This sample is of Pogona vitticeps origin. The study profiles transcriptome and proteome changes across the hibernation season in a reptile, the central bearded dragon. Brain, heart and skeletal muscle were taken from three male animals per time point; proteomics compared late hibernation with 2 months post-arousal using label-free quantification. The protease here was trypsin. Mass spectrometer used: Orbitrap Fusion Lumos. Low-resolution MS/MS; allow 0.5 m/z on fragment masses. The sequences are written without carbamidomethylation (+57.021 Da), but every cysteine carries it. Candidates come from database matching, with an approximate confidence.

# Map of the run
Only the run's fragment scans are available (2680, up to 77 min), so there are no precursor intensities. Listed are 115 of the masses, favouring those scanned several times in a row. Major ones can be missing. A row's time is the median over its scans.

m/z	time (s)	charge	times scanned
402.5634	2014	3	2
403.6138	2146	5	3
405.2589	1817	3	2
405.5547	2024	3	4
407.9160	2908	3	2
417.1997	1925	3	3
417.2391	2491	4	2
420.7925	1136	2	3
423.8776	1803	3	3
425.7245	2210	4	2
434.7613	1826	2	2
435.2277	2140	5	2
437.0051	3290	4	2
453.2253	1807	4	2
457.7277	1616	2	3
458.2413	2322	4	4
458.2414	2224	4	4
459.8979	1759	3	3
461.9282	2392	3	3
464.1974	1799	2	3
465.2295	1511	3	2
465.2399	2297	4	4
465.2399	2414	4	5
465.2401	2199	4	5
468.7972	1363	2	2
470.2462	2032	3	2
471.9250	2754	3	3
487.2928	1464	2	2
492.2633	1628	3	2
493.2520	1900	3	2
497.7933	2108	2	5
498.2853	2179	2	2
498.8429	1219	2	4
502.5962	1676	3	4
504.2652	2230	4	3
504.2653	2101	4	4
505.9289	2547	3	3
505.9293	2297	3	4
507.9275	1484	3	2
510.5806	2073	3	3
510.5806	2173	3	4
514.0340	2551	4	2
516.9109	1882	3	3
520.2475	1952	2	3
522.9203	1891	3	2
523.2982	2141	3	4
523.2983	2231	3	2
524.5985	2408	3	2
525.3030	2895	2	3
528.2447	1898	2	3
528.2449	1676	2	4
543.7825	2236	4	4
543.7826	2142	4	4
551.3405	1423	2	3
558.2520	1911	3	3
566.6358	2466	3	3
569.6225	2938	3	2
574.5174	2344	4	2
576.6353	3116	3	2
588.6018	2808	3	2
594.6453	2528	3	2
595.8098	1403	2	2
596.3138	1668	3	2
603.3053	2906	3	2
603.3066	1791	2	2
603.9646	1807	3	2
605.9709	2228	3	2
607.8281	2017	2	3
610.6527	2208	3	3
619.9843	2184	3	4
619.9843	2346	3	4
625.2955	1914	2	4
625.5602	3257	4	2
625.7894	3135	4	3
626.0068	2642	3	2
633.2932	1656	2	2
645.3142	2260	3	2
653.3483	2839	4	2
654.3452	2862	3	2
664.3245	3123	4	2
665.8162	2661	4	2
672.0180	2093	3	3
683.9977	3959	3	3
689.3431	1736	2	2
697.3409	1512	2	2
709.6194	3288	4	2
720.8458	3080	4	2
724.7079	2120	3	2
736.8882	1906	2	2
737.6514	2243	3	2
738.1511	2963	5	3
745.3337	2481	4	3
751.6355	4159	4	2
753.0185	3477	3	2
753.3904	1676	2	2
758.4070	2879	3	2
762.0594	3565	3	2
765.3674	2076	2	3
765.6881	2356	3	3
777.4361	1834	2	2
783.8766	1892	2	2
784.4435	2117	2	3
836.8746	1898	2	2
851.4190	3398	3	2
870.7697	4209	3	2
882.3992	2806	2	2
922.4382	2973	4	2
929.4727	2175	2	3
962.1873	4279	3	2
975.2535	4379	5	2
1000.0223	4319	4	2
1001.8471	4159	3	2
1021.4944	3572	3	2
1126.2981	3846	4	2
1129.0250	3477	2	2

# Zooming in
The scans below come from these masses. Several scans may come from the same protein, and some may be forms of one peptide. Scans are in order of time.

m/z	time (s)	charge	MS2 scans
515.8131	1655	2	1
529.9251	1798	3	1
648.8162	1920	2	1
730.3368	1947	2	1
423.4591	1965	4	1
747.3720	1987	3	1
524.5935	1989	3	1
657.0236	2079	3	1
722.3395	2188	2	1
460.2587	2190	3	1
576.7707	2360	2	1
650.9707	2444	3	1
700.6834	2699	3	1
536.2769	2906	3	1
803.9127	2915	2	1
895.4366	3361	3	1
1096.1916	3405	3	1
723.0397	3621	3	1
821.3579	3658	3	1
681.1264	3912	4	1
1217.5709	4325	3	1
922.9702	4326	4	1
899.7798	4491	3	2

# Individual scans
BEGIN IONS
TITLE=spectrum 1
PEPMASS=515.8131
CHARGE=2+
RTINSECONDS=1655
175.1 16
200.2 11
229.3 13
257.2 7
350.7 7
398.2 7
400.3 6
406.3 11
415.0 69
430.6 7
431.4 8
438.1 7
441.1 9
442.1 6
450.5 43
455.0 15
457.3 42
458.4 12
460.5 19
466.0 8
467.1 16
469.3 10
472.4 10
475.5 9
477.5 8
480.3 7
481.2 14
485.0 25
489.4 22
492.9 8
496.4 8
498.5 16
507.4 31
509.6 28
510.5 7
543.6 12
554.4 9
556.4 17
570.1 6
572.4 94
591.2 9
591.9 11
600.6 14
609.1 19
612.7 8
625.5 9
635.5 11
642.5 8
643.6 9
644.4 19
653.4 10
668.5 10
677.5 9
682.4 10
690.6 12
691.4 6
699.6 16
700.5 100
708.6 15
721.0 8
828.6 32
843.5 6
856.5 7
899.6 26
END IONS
Best candidate: MAKKNAIVR
Chance of being right: 99%
From: Calcium-transporting ATPase (ATP2A1, A0ABM5GSL3)
Annotation: y_1 or a_2 175.1, y_2-NH3 257.2, y_6^2 350.7, y_7^2 415.0, y_8^2 450.5, b_5-NH3 556.4, y_5 572.4, b_6 644.4, y_6 700.5, y_7 828.6, b_8 856.5, y_8 899.6

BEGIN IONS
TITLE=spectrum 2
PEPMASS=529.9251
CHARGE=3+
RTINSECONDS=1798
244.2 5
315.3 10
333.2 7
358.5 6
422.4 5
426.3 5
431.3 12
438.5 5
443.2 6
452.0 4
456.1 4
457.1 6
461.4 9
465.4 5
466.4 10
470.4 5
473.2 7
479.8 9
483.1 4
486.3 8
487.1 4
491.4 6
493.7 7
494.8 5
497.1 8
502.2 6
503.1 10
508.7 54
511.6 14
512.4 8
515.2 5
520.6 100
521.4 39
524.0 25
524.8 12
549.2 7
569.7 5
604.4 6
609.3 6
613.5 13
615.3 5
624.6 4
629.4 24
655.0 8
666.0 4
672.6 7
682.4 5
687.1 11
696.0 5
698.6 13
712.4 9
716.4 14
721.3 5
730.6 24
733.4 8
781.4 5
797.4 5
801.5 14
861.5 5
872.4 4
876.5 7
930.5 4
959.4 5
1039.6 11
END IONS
Best candidate: KSM(ox)SVYCSPAKASR
Chance of being right: 99%
From: Calcium-transporting ATPase (ATP2A1, A0ABM5GSL3)
Annotation: y_2-H2O 244.2, y_3 333.2, y_4 461.4, y_9^2 520.6, precursor-H2O^3 524.0, b_5 549.2, y_11^2 613.5, y_6 629.4, b_12-H2O^2 655.0, y_12^2 687.1, b_6 712.4, y_7 716.4, y_13^2 730.6, b_7 872.4, y_8 876.5, b_8 959.4, y_9 1039.6

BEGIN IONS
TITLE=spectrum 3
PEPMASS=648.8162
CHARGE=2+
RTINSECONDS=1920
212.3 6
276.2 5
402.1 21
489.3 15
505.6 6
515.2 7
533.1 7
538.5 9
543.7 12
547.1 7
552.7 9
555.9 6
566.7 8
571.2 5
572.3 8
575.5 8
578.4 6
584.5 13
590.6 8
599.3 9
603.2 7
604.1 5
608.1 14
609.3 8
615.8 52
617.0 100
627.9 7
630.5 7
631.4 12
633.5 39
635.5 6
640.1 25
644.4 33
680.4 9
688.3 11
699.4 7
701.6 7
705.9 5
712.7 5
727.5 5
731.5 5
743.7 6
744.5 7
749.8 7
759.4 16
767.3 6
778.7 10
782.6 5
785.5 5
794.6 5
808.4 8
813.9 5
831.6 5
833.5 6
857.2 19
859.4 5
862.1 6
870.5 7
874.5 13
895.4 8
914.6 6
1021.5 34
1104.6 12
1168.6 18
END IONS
Best candidate: KM(ox)FDAAKSPTGQ
Chance of being right: 99%
From: Troponin I, slow skeletal muscle (TNNI1, A0ABM5G6G3)
Annotation: b_2 276.2, y_4 402.1, y_5 489.3, b_4 or b_10-H2O^2 538.5, y_6-H2O 599.3, y_6 617.0, precursor-H2O^2 640.1, b_6 680.4, y_7 688.3, y_8 759.4, b_7 808.4, y_9 874.5, b_8 895.4, y_10 1021.5, y_11 1168.6

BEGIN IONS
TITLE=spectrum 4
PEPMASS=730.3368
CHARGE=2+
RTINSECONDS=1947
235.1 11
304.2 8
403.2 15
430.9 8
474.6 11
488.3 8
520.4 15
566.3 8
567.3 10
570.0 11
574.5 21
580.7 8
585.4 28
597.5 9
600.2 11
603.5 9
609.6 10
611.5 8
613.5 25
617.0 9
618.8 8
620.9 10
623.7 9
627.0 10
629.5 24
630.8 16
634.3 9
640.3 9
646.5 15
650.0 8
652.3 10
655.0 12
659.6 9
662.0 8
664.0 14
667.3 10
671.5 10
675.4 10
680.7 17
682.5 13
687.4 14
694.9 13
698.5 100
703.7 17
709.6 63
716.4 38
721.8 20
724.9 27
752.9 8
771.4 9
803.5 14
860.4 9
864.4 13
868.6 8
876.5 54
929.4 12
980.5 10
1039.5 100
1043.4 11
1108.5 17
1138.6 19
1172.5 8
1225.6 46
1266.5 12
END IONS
Compared with scan 2, this peptide measures about 128.09 Da lighter. The peaks in common include scan 2's y_6, y_7, y_8, y_9, y_9^2 and y_11^2.
Best candidate: SM(ox)SVYCSPAKASR
Chance of being right: 99%
From: Calcium-transporting ATPase (ATP2A1, A0ABM5GSL3)
Annotation: b_2 235.1, b_3-H2O 304.2, b_4-H2O 403.2, y_9^2 520.4, b_5-H2O 566.3, y_10^2 570.0, y_11^2 613.5, y_6 629.5, y_7 716.4, y_8 876.5, y_9 1039.5, y_10 1138.6, y_11 1225.6

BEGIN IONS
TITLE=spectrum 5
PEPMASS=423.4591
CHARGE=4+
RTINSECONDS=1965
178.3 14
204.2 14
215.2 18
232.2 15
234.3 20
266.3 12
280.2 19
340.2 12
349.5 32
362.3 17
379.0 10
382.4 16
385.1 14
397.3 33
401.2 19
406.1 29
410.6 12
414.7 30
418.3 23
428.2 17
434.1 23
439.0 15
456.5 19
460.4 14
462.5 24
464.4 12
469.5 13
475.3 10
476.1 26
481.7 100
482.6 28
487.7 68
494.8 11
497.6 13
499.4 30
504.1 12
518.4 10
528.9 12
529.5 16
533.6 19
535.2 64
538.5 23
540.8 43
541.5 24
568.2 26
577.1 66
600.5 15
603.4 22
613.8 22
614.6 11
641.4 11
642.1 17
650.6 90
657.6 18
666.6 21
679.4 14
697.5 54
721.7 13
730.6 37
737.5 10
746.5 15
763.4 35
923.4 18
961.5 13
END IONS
Best candidate: ACCFARVEPTHKSK
Chance of being right: 99%
From: Calcium-transporting ATPase (ATP2A1, A0ABM5GSL3)
Annotation: b_2 232.2, y_2 234.3, y_6^2 349.5, y_3 362.3, y_12^3 487.7, y_4 499.4, y_13^3 540.8, y_9^2 541.5, y_10^2 577.1, y_5 600.5, y_11^2 650.6, y_6-H2O 679.4, y_6 697.5, y_12^2 730.6

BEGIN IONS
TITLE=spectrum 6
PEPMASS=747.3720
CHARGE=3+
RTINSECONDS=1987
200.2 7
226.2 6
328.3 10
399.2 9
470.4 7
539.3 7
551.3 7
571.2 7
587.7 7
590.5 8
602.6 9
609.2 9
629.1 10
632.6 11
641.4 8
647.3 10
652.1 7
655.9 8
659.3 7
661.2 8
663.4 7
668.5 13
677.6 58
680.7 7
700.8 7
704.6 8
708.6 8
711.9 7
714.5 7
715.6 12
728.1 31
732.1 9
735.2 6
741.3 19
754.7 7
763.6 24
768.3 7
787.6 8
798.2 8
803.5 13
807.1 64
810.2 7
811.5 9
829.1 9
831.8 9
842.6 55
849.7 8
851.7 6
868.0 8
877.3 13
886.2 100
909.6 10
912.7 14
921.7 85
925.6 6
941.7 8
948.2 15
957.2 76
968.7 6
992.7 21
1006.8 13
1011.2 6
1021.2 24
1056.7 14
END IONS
Best candidate: GAAGAAASASATPPSPGDAEGKRSR
Chance of being right: 99%
From: LanC-like protein 2 (LANCL2, A0A6J0U2G4)
Annotation: b_3 200.2, b_5 328.3, b_6 399.2, b_7 470.4, b_8-H2O 539.3, y_12^2 629.1, y_13-H2O^2 668.5, y_13^2 677.6, y_6-H2O 714.5, b_10 or y_6-NH3 715.6, y_14^2 728.1, y_15^2 763.6, y_7 803.5, y_16^2 807.1, y_17^2 842.6, y_18^2 886.2, y_19^2 921.7, y_20-H2O^2 948.2, y_20^2 957.2, y_21^2 992.7, y_22^2 1021.2, y_23^2 1056.7

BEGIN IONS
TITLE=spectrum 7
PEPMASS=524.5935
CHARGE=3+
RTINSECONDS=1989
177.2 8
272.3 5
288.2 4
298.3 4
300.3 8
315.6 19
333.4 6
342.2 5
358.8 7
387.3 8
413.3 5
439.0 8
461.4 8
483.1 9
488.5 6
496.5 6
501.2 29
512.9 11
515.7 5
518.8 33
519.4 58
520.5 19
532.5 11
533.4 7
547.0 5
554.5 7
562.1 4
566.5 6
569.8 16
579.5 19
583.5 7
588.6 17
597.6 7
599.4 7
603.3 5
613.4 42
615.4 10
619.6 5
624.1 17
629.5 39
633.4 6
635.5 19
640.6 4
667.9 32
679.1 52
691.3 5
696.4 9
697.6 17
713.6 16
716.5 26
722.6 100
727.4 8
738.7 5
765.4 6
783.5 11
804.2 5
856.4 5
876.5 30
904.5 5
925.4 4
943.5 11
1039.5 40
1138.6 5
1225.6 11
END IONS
Against scan 2, the neutral mass is about 15.99 Da lighter. Recurring here: that scan's y_3, y_4, y_6, y_7, y_8, y_9 and y_11^2. Shifted by that mass, divided by the ion's charge: that scan's b_6 to 696.4, b_7 to 856.4, b_8 to 943.5, y_12^2 to 679.1, y_13^2 to 722.6.
Best candidate: KSMSVYCSPAKASR
Chance of being right: 99%
From: Calcium-transporting ATPase (ATP2A1, A0ABM5GSL3)
Annotation: y_3 333.4, y_7^2 358.8, y_8^2 439.0, y_4 461.4, precursor-H2O^3 518.8, y_5 532.5, y_10^2 569.8, y_11^2 613.4, y_6 629.5, y_12^2 679.1, b_6 696.4, y_13-H2O^2 713.6, y_7 716.5, y_13^2 722.6, b_7 856.4, y_8 876.5, b_8-H2O 925.4, b_8 943.5, y_9 1039.5, y_10 1138.6, y_11 1225.6

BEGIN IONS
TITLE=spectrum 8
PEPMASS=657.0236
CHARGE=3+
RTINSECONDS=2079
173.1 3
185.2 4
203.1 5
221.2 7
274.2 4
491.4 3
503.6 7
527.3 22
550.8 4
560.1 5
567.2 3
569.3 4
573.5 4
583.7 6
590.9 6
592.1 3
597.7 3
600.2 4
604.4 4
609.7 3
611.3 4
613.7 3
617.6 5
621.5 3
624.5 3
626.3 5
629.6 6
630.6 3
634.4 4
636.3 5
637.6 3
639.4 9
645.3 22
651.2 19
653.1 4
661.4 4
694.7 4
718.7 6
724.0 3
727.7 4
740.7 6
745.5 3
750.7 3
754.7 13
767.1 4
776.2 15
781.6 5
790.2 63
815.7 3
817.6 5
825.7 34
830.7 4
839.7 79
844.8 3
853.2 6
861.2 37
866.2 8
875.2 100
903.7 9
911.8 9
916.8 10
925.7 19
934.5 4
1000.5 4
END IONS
Best candidate: THATRVSVQRTQAAAVATT
Chance of being right: 98%
From: Small ribosomal subunit protein uS5 (RPS2, A0ABM5F101)
Annotation: y_2-H2O 203.1, b_15^3 527.3, b_5 567.2, y_7 604.4, precursor-H2O^3 651.2, b_14^2 754.7, b_15^2 790.2, b_16^2 839.7, y_17^2 or b_17-H2O^2 866.2, b_17^2 875.2, b_18^2 or y_18-H2O^2 925.7, y_18^2 934.5

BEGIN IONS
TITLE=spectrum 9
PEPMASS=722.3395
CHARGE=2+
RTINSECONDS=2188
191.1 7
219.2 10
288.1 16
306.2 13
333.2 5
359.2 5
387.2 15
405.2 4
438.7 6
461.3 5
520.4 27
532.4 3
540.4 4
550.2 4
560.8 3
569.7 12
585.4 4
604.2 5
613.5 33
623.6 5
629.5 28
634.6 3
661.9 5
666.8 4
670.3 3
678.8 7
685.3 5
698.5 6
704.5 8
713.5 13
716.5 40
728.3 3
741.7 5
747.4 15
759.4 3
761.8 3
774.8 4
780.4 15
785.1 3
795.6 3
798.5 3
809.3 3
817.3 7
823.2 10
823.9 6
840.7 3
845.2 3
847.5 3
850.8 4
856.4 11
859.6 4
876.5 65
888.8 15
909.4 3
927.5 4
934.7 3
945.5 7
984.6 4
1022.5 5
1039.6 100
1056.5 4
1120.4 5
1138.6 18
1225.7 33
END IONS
Relative to scan 4, the neutral mass is about 15.99 Da lighter. The peaks in common include scan 4's y_7, y_8, y_9, y_9^2, y_10, y_10^2, y_11 and y_11^2. Moved by the same mass: that scan's b_2 to 219.2.
Best candidate: SMSVYCSPAKASR
Chance of being right: 99%
From: Calcium-transporting ATPase (ATP2A1, A0ABM5GSL3)
Annotation: a_2 191.1, b_2 219.2, b_3-H2O 288.1, b_3 306.2, y_3 333.2, b_4-H2O 387.2, b_4 405.2, y_4 461.3, y_9^2 520.4, y_5 532.4, a_5 540.4, y_10^2 569.7, y_11^2 613.5, y_6 629.5, y_7-H2O 698.5, precursor-H2O^2 713.5, y_7 716.5, b_6 728.3, y_8 876.5, y_9-NH3 1022.5, y_9 1039.6, y_10 1138.6, y_11 1225.7

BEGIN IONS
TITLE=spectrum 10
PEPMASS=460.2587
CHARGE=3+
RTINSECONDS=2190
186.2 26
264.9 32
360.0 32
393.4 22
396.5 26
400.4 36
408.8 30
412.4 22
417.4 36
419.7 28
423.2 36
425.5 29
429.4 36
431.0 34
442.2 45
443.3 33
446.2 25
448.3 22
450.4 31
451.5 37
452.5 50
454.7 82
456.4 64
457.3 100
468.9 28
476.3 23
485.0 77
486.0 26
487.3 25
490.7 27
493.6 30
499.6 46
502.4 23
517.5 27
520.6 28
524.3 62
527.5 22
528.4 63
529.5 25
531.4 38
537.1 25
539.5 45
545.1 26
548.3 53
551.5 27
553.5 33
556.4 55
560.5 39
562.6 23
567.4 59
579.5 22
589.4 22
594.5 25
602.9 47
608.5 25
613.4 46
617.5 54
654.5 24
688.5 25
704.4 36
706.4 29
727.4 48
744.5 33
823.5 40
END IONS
Best candidate: ASRAAVGNKMFVK
Chance of being right: 99%
From: Calcium-transporting ATPase (ATP2A1, A0ABM5GSL3)
Annotation: y_3 393.4, y_7^2 412.4, b_5 457.3, y_4 524.3, b_6 556.4, b_11^2 567.4, b_7 613.4, y_12^2 654.5, b_8 727.4, y_7 823.5

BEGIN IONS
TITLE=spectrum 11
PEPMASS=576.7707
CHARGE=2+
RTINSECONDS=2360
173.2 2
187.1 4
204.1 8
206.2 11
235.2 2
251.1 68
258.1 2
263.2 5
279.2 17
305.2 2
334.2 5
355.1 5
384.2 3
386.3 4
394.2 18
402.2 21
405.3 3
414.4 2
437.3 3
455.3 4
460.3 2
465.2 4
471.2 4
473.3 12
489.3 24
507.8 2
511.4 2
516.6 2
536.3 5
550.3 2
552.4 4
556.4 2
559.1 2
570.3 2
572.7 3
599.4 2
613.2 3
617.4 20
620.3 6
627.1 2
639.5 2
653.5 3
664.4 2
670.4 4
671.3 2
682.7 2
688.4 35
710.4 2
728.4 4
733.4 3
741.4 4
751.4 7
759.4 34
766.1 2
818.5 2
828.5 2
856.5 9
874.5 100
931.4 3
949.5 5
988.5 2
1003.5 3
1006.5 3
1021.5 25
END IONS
Compared with scan 3, the neutral mass is about 144.09 Da lighter. Recurring here: scan 3's y_4, y_5, y_6, y_7, y_8, y_9 and y_10. Moved by the same mass: that scan's b_6 to 536.3 (b_5 here), b_8 to 751.4 (b_7 here).
Best candidate: MFDAAKSPTGQ
Chance of being right: 99%
From: Troponin I, slow skeletal muscle (TNNI1, A0ABM5G6G3)
Annotation: y_2-NH3 187.1, y_2 204.1, a_2 251.1, b_2 279.2, y_3 305.2, y_4-H2O 384.2, b_3 394.2, y_4 402.2, a_4 437.3, b_4 465.2, y_5-H2O 471.2, y_5 489.3, y_10^2 511.4, b_5 536.3, y_6-H2O 599.4, y_6 617.4, y_7-H2O 670.4, y_7 688.4, b_7-H2O 733.4, y_8-H2O 741.4, b_7 751.4, y_8 759.4, y_9-H2O 856.5, y_9 874.5, b_9-H2O 931.4, b_9 949.5, b_10-H2O 988.5, y_10-H2O 1003.5, b_10 1006.5, y_10 1021.5

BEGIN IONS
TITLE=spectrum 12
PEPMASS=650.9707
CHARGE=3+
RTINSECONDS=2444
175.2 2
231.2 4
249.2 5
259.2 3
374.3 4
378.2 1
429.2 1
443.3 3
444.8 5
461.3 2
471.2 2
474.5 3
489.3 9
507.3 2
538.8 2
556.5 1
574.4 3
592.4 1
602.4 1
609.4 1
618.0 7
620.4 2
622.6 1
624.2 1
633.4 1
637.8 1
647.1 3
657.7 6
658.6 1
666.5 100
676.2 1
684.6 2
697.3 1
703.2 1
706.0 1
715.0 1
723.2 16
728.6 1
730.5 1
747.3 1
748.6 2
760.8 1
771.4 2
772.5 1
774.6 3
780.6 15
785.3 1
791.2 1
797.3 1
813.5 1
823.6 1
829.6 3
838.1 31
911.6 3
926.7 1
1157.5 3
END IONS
Best candidate: EFDDLPSAEQREACKR
Chance of being right: 99%
From: Calcium-transporting ATPase (ATP2A1, A0ABM5GSL3)
Annotation: a_2 249.2, b_2-H2O 259.2, b_3-H2O 374.3, y_11^3 444.8, y_7^2 474.5, b_4-H2O 489.3, y_9^2 574.4, y_10^2 618.0, b_5 620.4, y_11^2 666.5, y_12^2 723.2, y_13^2 780.6, y_14^2 838.1, y_15^2 911.6

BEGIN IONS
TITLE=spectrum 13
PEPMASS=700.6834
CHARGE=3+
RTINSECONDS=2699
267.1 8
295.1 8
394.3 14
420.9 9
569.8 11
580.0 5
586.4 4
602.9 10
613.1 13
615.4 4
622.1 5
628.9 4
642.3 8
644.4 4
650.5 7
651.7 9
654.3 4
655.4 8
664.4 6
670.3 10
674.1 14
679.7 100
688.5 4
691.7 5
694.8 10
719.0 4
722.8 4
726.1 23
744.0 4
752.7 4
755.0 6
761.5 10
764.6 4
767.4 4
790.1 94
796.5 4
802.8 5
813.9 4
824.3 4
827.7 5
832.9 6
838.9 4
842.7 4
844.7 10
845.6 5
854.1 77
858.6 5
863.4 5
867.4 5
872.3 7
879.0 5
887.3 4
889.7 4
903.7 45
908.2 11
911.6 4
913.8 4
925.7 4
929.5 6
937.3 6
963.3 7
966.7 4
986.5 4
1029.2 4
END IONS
Best candidate: M(ox)FVKGAPEGVIDRCSYVR
Chance of being right: 99%
From: Calcium-transporting ATPase (ATP2A1, A0ABM5GSL3)
Annotation: a_2 267.1, b_2 295.1, b_3 394.3, y_6^2 420.9, y_15^3 569.8, y_16^3 602.9, y_10^2 613.1, b_6 650.5, precursor-H2O^3 694.8, y_12^2 726.1, y_13^2 761.5, y_14^2 790.1, y_15^2 854.1, y_16^2 903.7

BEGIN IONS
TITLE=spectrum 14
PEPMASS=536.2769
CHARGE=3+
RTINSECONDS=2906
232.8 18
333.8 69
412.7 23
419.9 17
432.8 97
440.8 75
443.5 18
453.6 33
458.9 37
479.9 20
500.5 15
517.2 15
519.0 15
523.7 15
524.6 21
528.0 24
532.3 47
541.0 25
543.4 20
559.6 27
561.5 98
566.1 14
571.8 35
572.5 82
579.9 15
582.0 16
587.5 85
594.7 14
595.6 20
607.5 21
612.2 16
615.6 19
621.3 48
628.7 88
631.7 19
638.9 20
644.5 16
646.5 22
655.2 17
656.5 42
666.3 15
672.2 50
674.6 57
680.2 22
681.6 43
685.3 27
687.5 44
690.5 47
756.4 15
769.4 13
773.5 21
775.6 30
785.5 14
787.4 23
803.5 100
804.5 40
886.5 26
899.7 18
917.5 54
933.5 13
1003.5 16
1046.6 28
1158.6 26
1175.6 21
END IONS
Best candidate: RIGIFSENEEVTGR
Chance of being right: 90%
From: Calcium-transporting ATPase (ATP2A1, A0ABM5GSL3)
Annotation: b_9^2 523.7, y_5-H2O 543.4, y_5 561.5, b_5 587.5, a_6 646.5, b_6-H2O 656.5, b_6 674.6, y_6 690.5, b_7-H2O 785.5, b_7 803.5, b_8 917.5, y_8 933.5, b_9 1046.6, b_10 1175.6

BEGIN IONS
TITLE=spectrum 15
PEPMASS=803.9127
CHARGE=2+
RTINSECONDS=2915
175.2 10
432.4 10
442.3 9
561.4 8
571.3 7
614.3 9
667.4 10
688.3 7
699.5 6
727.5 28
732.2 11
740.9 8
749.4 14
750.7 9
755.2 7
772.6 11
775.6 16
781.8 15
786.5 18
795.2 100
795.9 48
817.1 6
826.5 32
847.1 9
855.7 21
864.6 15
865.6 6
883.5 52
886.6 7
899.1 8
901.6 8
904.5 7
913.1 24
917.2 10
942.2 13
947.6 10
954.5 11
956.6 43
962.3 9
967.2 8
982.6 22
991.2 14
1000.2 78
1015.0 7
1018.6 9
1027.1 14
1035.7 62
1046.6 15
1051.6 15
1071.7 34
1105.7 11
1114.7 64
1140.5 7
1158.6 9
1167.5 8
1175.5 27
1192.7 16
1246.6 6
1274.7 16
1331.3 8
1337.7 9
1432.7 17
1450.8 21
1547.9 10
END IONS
Same neutral mass as scan 14, in a different charge state and at about the same time. Shared peaks include scan 14's b_9, b_10 and y_5.
Best candidate: RIGIFSENEEVTGR
Chance of being right: 99%
From: Calcium-transporting ATPase (ATP2A1, A0ABM5GSL3)
Annotation: y_1 175.2, y_4 432.4, y_5 561.4, b_12^2 688.3, precursor-H2O^2 795.2, a_9 1018.6, b_9 1046.6, b_10-NH3 1158.6, y_10 1167.5, b_10 1175.5, a_11 1246.6, b_11 1274.7, y_12 1337.7, b_13 1432.7, y_13 1450.8

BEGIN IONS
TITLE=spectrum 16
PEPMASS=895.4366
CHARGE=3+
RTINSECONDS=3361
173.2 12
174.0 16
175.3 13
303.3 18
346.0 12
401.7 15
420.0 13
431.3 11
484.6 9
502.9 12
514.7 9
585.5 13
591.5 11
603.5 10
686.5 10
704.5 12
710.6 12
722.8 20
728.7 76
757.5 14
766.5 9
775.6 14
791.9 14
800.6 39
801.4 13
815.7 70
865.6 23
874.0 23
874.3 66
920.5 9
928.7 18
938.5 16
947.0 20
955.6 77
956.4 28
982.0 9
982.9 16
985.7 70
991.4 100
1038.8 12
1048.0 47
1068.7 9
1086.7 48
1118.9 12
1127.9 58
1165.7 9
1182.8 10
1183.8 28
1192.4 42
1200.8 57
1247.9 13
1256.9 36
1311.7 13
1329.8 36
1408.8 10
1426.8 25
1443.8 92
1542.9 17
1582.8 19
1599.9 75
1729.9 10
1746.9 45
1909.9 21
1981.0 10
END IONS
Best candidate: TAEECLAYFGVNENTGLSPEQVKK
Chance of being right: 99%
From: Calcium-transporting ATPase (ATP2A1, A0ABM5GSL3)
Annotation: b_2 173.2, b_4 431.3, b_6 704.5, y_6-H2O 710.6, y_13^2 722.8, y_6 728.7, b_7-H2O 757.5, y_15^2 800.6, y_7 815.7, y_16^2 874.3, b_8-H2O 920.5, y_8 928.7, b_8 938.5, y_17^2 955.6, y_18-H2O^2 982.0, y_9 985.7, y_18^2 991.4, y_19-H2O^2 1038.8, y_19^2 1048.0, y_10-H2O 1068.7, y_10 1086.7, y_20^2 1127.9, y_11-H2O 1182.8, y_21^2 1192.4, y_11 1200.8, y_22-H2O^2 1247.9, y_22^2 1256.9, y_12-H2O 1311.7, y_12 1329.8, y_13-NH3 1426.8, y_13 1443.8, y_14 1542.9, y_15 1599.9, y_16-NH3 1729.9, y_16 1746.9, y_17 1909.9, y_18 1981.0

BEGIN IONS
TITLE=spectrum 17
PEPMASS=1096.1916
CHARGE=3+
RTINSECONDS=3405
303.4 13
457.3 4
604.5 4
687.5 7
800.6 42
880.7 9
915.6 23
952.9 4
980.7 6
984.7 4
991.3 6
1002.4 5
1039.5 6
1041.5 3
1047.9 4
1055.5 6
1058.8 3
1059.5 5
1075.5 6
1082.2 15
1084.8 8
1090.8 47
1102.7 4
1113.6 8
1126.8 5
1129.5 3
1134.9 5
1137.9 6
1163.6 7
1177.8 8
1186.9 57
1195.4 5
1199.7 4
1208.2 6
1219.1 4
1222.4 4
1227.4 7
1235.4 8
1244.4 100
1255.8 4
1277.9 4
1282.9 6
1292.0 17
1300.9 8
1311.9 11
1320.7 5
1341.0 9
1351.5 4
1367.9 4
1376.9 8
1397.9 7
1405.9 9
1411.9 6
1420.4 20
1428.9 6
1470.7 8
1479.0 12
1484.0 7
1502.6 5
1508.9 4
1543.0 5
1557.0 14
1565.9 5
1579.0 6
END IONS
Best candidate: IGIFSENEEVTGRAYTGREFDDLPSAEQR
Chance of being right: 99%
From: Calcium-transporting ATPase (ATP2A1, A0ABM5GSL3)
Annotation: y_2 303.4, y_6 687.5, y_7 800.6, y_8 915.6, b_18^2 991.3, b_20^2 1129.5, y_20^2 1134.9, b_21^2 1186.9, b_22-H2O^2 1235.4, b_22^2 1244.4, b_23-H2O^2 1292.0, b_23^2 1300.9, y_23-H2O^2 1311.9, y_23^2 1320.7, y_26^2 1502.6, b_28^2 1557.0

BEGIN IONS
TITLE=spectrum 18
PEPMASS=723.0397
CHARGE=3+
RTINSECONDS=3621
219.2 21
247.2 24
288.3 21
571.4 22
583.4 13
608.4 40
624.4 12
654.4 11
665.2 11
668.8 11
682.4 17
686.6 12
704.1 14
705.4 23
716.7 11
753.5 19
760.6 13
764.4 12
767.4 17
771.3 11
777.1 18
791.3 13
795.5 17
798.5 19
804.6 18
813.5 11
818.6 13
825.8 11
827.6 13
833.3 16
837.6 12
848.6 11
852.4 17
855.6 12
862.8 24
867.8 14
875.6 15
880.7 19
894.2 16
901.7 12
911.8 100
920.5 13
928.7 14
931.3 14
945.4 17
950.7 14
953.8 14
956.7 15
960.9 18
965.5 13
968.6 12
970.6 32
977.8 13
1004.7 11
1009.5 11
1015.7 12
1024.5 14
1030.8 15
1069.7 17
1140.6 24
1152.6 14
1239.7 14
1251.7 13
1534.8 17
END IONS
Best candidate: DMVPGDIAEVAVGDKVPADIR
Chance of being right: 99%
From: Calcium-transporting ATPase (ATP2A1, A0ABM5GSL3)
Annotation: a_2 219.2, b_2 247.2, y_2 288.3, y_5 571.4, y_18^3 608.4, y_15^2 777.1, y_7 798.5, y_18^2 911.8, y_9 970.6, b_10-H2O 1009.5, y_10 1069.7, y_11 1140.6, y_12 1239.7

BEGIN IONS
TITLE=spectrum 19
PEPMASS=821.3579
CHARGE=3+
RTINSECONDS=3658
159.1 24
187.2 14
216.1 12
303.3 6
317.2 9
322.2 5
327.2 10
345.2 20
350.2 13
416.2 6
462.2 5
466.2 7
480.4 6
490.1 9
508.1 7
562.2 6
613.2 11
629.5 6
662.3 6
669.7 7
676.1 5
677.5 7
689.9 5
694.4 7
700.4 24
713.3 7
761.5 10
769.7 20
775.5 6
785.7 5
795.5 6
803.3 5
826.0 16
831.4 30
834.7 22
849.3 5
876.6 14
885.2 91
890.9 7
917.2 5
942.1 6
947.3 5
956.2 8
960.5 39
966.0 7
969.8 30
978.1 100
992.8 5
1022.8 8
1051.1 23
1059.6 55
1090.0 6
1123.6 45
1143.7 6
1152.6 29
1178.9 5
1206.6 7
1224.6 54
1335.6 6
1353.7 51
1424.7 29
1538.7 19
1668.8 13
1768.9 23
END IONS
Best candidate: SAGEYWTENAETYEMSFYKR
Chance of being right: 99%
From: Voltage-dependent calcium channel subunit alpha-2/delta-1 isoform X1 (CACNA2D1, A0ABM5GGN8)
Annotation: b_3 216.1, y_2 303.3, a_4 317.2, b_4-H2O 327.2, b_4 345.2, y_6^2 416.2, y_3 466.2, y_10^2 677.5, b_6 694.4, y_5 700.4, y_12^2 769.7, b_7 795.5, y_6 831.4, y_13^2 834.7, y_14^2 885.2, y_7 960.5, y_15^2 978.1, y_16^2 1059.6, y_8 1123.6, y_18-H2O^2 1143.7, y_18^2 1152.6, y_9-H2O 1206.6, y_9 1224.6, y_10-H2O 1335.6, y_10 1353.7, y_11 1424.7, y_12 1538.7, y_14 1768.9

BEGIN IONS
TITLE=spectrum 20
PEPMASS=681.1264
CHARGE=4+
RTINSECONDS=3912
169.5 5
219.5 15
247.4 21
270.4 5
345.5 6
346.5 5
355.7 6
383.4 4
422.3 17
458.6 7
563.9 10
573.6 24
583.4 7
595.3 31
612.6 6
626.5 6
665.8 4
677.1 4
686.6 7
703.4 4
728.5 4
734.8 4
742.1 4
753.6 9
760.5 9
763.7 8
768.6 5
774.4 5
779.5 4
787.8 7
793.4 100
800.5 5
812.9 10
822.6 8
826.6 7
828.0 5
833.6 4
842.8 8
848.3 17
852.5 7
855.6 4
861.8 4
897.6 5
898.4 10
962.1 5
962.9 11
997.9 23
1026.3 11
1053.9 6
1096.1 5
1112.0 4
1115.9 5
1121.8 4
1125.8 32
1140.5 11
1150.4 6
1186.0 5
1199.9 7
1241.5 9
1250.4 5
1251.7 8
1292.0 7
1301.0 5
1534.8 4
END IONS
Against scan 18, this peptide measures about 554.38 Da heavier. Recurring here: that scan's b_2. Shifted by that mass: that scan's y_2 to 842.8 (y_7 here), y_5 to 1125.8 (y_10 here).
Best candidate: DMVPGDIAEVAVGDKVPADIRIISIK
Chance of being right: 99%
From: Calcium-transporting ATPase (ATP2A1, A0ABM5GSL3)
Annotation: b_2 247.4, y_7^2 422.3, y_5 573.6, y_20^3 703.4, b_7 728.5, y_13^2 734.8, y_15^2 812.9, y_7 842.8, y_16^2 848.3, y_17^2 897.6, y_19^2 997.9, y_21^2 1112.0, y_10 1125.8, y_22^2 1140.5

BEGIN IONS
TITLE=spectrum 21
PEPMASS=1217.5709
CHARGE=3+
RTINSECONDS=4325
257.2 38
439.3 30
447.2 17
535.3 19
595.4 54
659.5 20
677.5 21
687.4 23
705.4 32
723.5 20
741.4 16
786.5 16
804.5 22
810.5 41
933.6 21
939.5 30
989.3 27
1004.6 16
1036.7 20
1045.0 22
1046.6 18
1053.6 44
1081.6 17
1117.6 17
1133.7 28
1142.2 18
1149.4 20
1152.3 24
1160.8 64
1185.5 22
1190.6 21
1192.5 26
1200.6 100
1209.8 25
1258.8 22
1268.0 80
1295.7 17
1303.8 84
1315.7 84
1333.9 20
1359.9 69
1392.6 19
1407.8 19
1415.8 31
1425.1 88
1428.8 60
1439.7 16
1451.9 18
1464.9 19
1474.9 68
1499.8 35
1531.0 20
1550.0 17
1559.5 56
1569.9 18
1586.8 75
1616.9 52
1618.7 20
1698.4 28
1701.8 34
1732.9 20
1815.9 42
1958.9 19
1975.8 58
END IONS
Best candidate: AGQYDGLVELATICALCNDSALDFNESKGVYEK
Chance of being right: 99%
From: Calcium-transporting ATPase (ATP2A1, A0ABM5GSL3)
Annotation: b_3 257.2, y_3 439.3, b_5 535.3, y_5 595.4, y_17^3 659.5, a_7 677.5, b_7-H2O 687.4, b_7 705.4, y_6 723.5, b_8-H2O 786.5, b_8 804.5, y_7 810.5, b_9 933.6, y_8 939.5, y_18^2 1045.0, b_10 1046.6, y_9 1053.6, b_11 1117.6, y_20^2 1160.8, a_12 1190.6, y_10 1200.6, y_22-H2O^2 1258.8, y_22^2 1268.0, y_11 1315.7, y_24^2 1359.9, y_12 1428.8, b_27^2 or y_26-H2O^2 1464.9, y_13 1499.8, y_28-H2O^2 1550.0, y_14-NH3 1569.9, y_14 1586.8, y_15 1701.8, y_16 1815.9, y_17-NH3 1958.9, y_17 1975.8

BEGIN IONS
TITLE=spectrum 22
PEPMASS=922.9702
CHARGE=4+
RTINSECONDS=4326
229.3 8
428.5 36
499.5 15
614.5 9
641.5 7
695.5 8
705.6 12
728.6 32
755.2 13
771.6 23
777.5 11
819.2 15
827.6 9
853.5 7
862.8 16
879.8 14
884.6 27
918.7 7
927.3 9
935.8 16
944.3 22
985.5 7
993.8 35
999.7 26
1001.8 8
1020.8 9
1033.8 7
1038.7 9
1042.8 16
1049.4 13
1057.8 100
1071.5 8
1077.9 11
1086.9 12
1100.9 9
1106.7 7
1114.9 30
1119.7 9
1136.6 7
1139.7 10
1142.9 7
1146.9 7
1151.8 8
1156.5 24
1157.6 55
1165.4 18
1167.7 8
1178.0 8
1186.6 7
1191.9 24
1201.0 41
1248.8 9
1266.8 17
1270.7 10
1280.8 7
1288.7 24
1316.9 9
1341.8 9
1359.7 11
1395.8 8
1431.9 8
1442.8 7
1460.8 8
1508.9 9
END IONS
Best candidate: VEPTHKSKIVEFLQSFDEITAMTGDGVNDAPALK at M+1
Chance of being right: 90%
From: Calcium-transporting ATPase (ATP2A1, A0ABM5GSL3)
Annotation: b_2 229.3, y_4 428.5, y_5 499.5, y_6 614.5, y_7 728.6, b_13^2 755.2, b_20^3 777.5, b_14^2 819.2, y_8 827.6, b_15^2 862.8, y_9 884.6, precursor-H2O^4 918.7, b_17^2 993.8, y_10 999.7, b_9 1020.8, y_11-H2O 1038.7, b_18-H2O^2 1049.4, b_18^2 1057.8, b_19^2 1114.9, b_10 1119.7, y_12-H2O 1139.7, b_20-H2O^2 1156.5, y_12 1157.6, b_20^2 1165.4, b_21-H2O^2 1191.9, b_21^2 1201.0, b_11 1248.8, y_13-H2O 1270.7, y_13 1288.7, b_23^2 1316.9, y_14-H2O 1341.8, y_14 1359.7, b_12 1395.8, y_15-H2O 1442.8, y_15 1460.8, b_13 1508.9

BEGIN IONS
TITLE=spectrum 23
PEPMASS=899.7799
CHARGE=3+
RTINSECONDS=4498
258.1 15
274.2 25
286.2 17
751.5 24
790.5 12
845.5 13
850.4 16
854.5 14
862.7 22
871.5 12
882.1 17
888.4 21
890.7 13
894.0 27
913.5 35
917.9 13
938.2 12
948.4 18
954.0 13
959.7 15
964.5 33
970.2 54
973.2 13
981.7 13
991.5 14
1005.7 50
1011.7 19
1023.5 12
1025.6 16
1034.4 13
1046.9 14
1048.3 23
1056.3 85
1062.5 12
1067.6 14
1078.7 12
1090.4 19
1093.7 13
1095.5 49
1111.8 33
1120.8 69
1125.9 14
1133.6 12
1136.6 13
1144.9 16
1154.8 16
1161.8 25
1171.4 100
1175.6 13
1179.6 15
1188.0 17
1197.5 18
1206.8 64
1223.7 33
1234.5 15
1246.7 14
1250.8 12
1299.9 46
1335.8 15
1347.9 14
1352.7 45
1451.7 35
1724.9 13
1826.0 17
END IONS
Best candidate: VGEATETALTCLVEKMNVFNTDVR
Chance of being right: 99%
From: Calcium-transporting ATPase (ATP2A1, A0ABM5GSL3)
Annotation: a_3 258.1, y_2 274.2, b_3 286.2, y_6 751.5, y_7 850.4, precursor-H2O^3 894.0, y_15^2 913.5, y_8 964.5, y_16^2 970.2, y_17^2 1005.7, y_18^2 1056.3, y_9 1095.5, y_19^2 1120.8, b_11 1133.6, y_20^2 1171.4, y_21^2 1206.8, y_10 1223.7, b_12 1246.7, y_23^2 1299.9, y_11 1352.7, y_12 1451.7, y_14 1724.9, y_15 1826.0

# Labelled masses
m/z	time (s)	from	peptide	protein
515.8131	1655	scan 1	MAKKNAIVR	ATP2A1
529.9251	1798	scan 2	KSM(ox)SVYCSPAKASR	ATP2A1
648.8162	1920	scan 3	KM(ox)FDAAKSPTGQ	TNNI1
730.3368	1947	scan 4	SM(ox)SVYCSPAKASR	ATP2A1
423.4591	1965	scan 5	ACCFARVEPTHKSK	ATP2A1
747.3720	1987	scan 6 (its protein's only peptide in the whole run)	GAAGAAASASATPPSPGDAEGKRSR	LANCL2 (rests on one peptide)
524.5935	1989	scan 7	KSMSVYCSPAKASR	ATP2A1
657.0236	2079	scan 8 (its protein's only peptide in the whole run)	THATRVSVQRTQAAAVATT	RPS2 (rests on one peptide)
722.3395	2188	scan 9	SMSVYCSPAKASR	ATP2A1
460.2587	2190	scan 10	ASRAAVGNKMFVK	ATP2A1
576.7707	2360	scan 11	MFDAAKSPTGQ	TNNI1
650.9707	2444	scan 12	EFDDLPSAEQREACKR	ATP2A1
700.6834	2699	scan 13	M(ox)FVKGAPEGVIDRCSYVR	ATP2A1
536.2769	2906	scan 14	RIGIFSENEEVTGR	ATP2A1
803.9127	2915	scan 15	RIGIFSENEEVTGR	ATP2A1
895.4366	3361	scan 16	TAEECLAYFGVNENTGLSPEQVKK	ATP2A1
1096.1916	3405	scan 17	IGIFSENEEVTGRAYTGREFDDLPSAEQR	ATP2A1
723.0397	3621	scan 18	DMVPGDIAEVAVGDKVPADIR	ATP2A1
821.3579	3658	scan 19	SAGEYWTENAETYEMSFYKR	CACNA2D1
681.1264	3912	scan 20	DMVPGDIAEVAVGDKVPADIRIISIK	ATP2A1
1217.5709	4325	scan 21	AGQYDGLVELATICALCNDSALDFNESKGVYEK	ATP2A1
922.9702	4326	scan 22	VEPTHKSKIVEFLQSFDEITAMTGDGVNDAPALK at M+1	ATP2A1
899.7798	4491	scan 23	VGEATETALTCLVEKMNVFNTDVR	ATP2A1

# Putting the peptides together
- Scans 1, 2, 4, 5, 7, 9, 10, 12, 13, 14, 15, 16, 17, 18, 20, 21, 22 and 23: 15 peptides of Calcium-transporting ATPase (ATP2A1, A0ABM5GSL3). These scans cover residues 8-31, 144-169, 326-334, 404-460, 492-529 and 638-712 of its 1002 residues.
- Scans 3 and 11: 2 peptides of Troponin I, slow skeletal muscle (TNNI1, A0ABM5G6G3). These scans cover residues 155-166 of its 166 residues.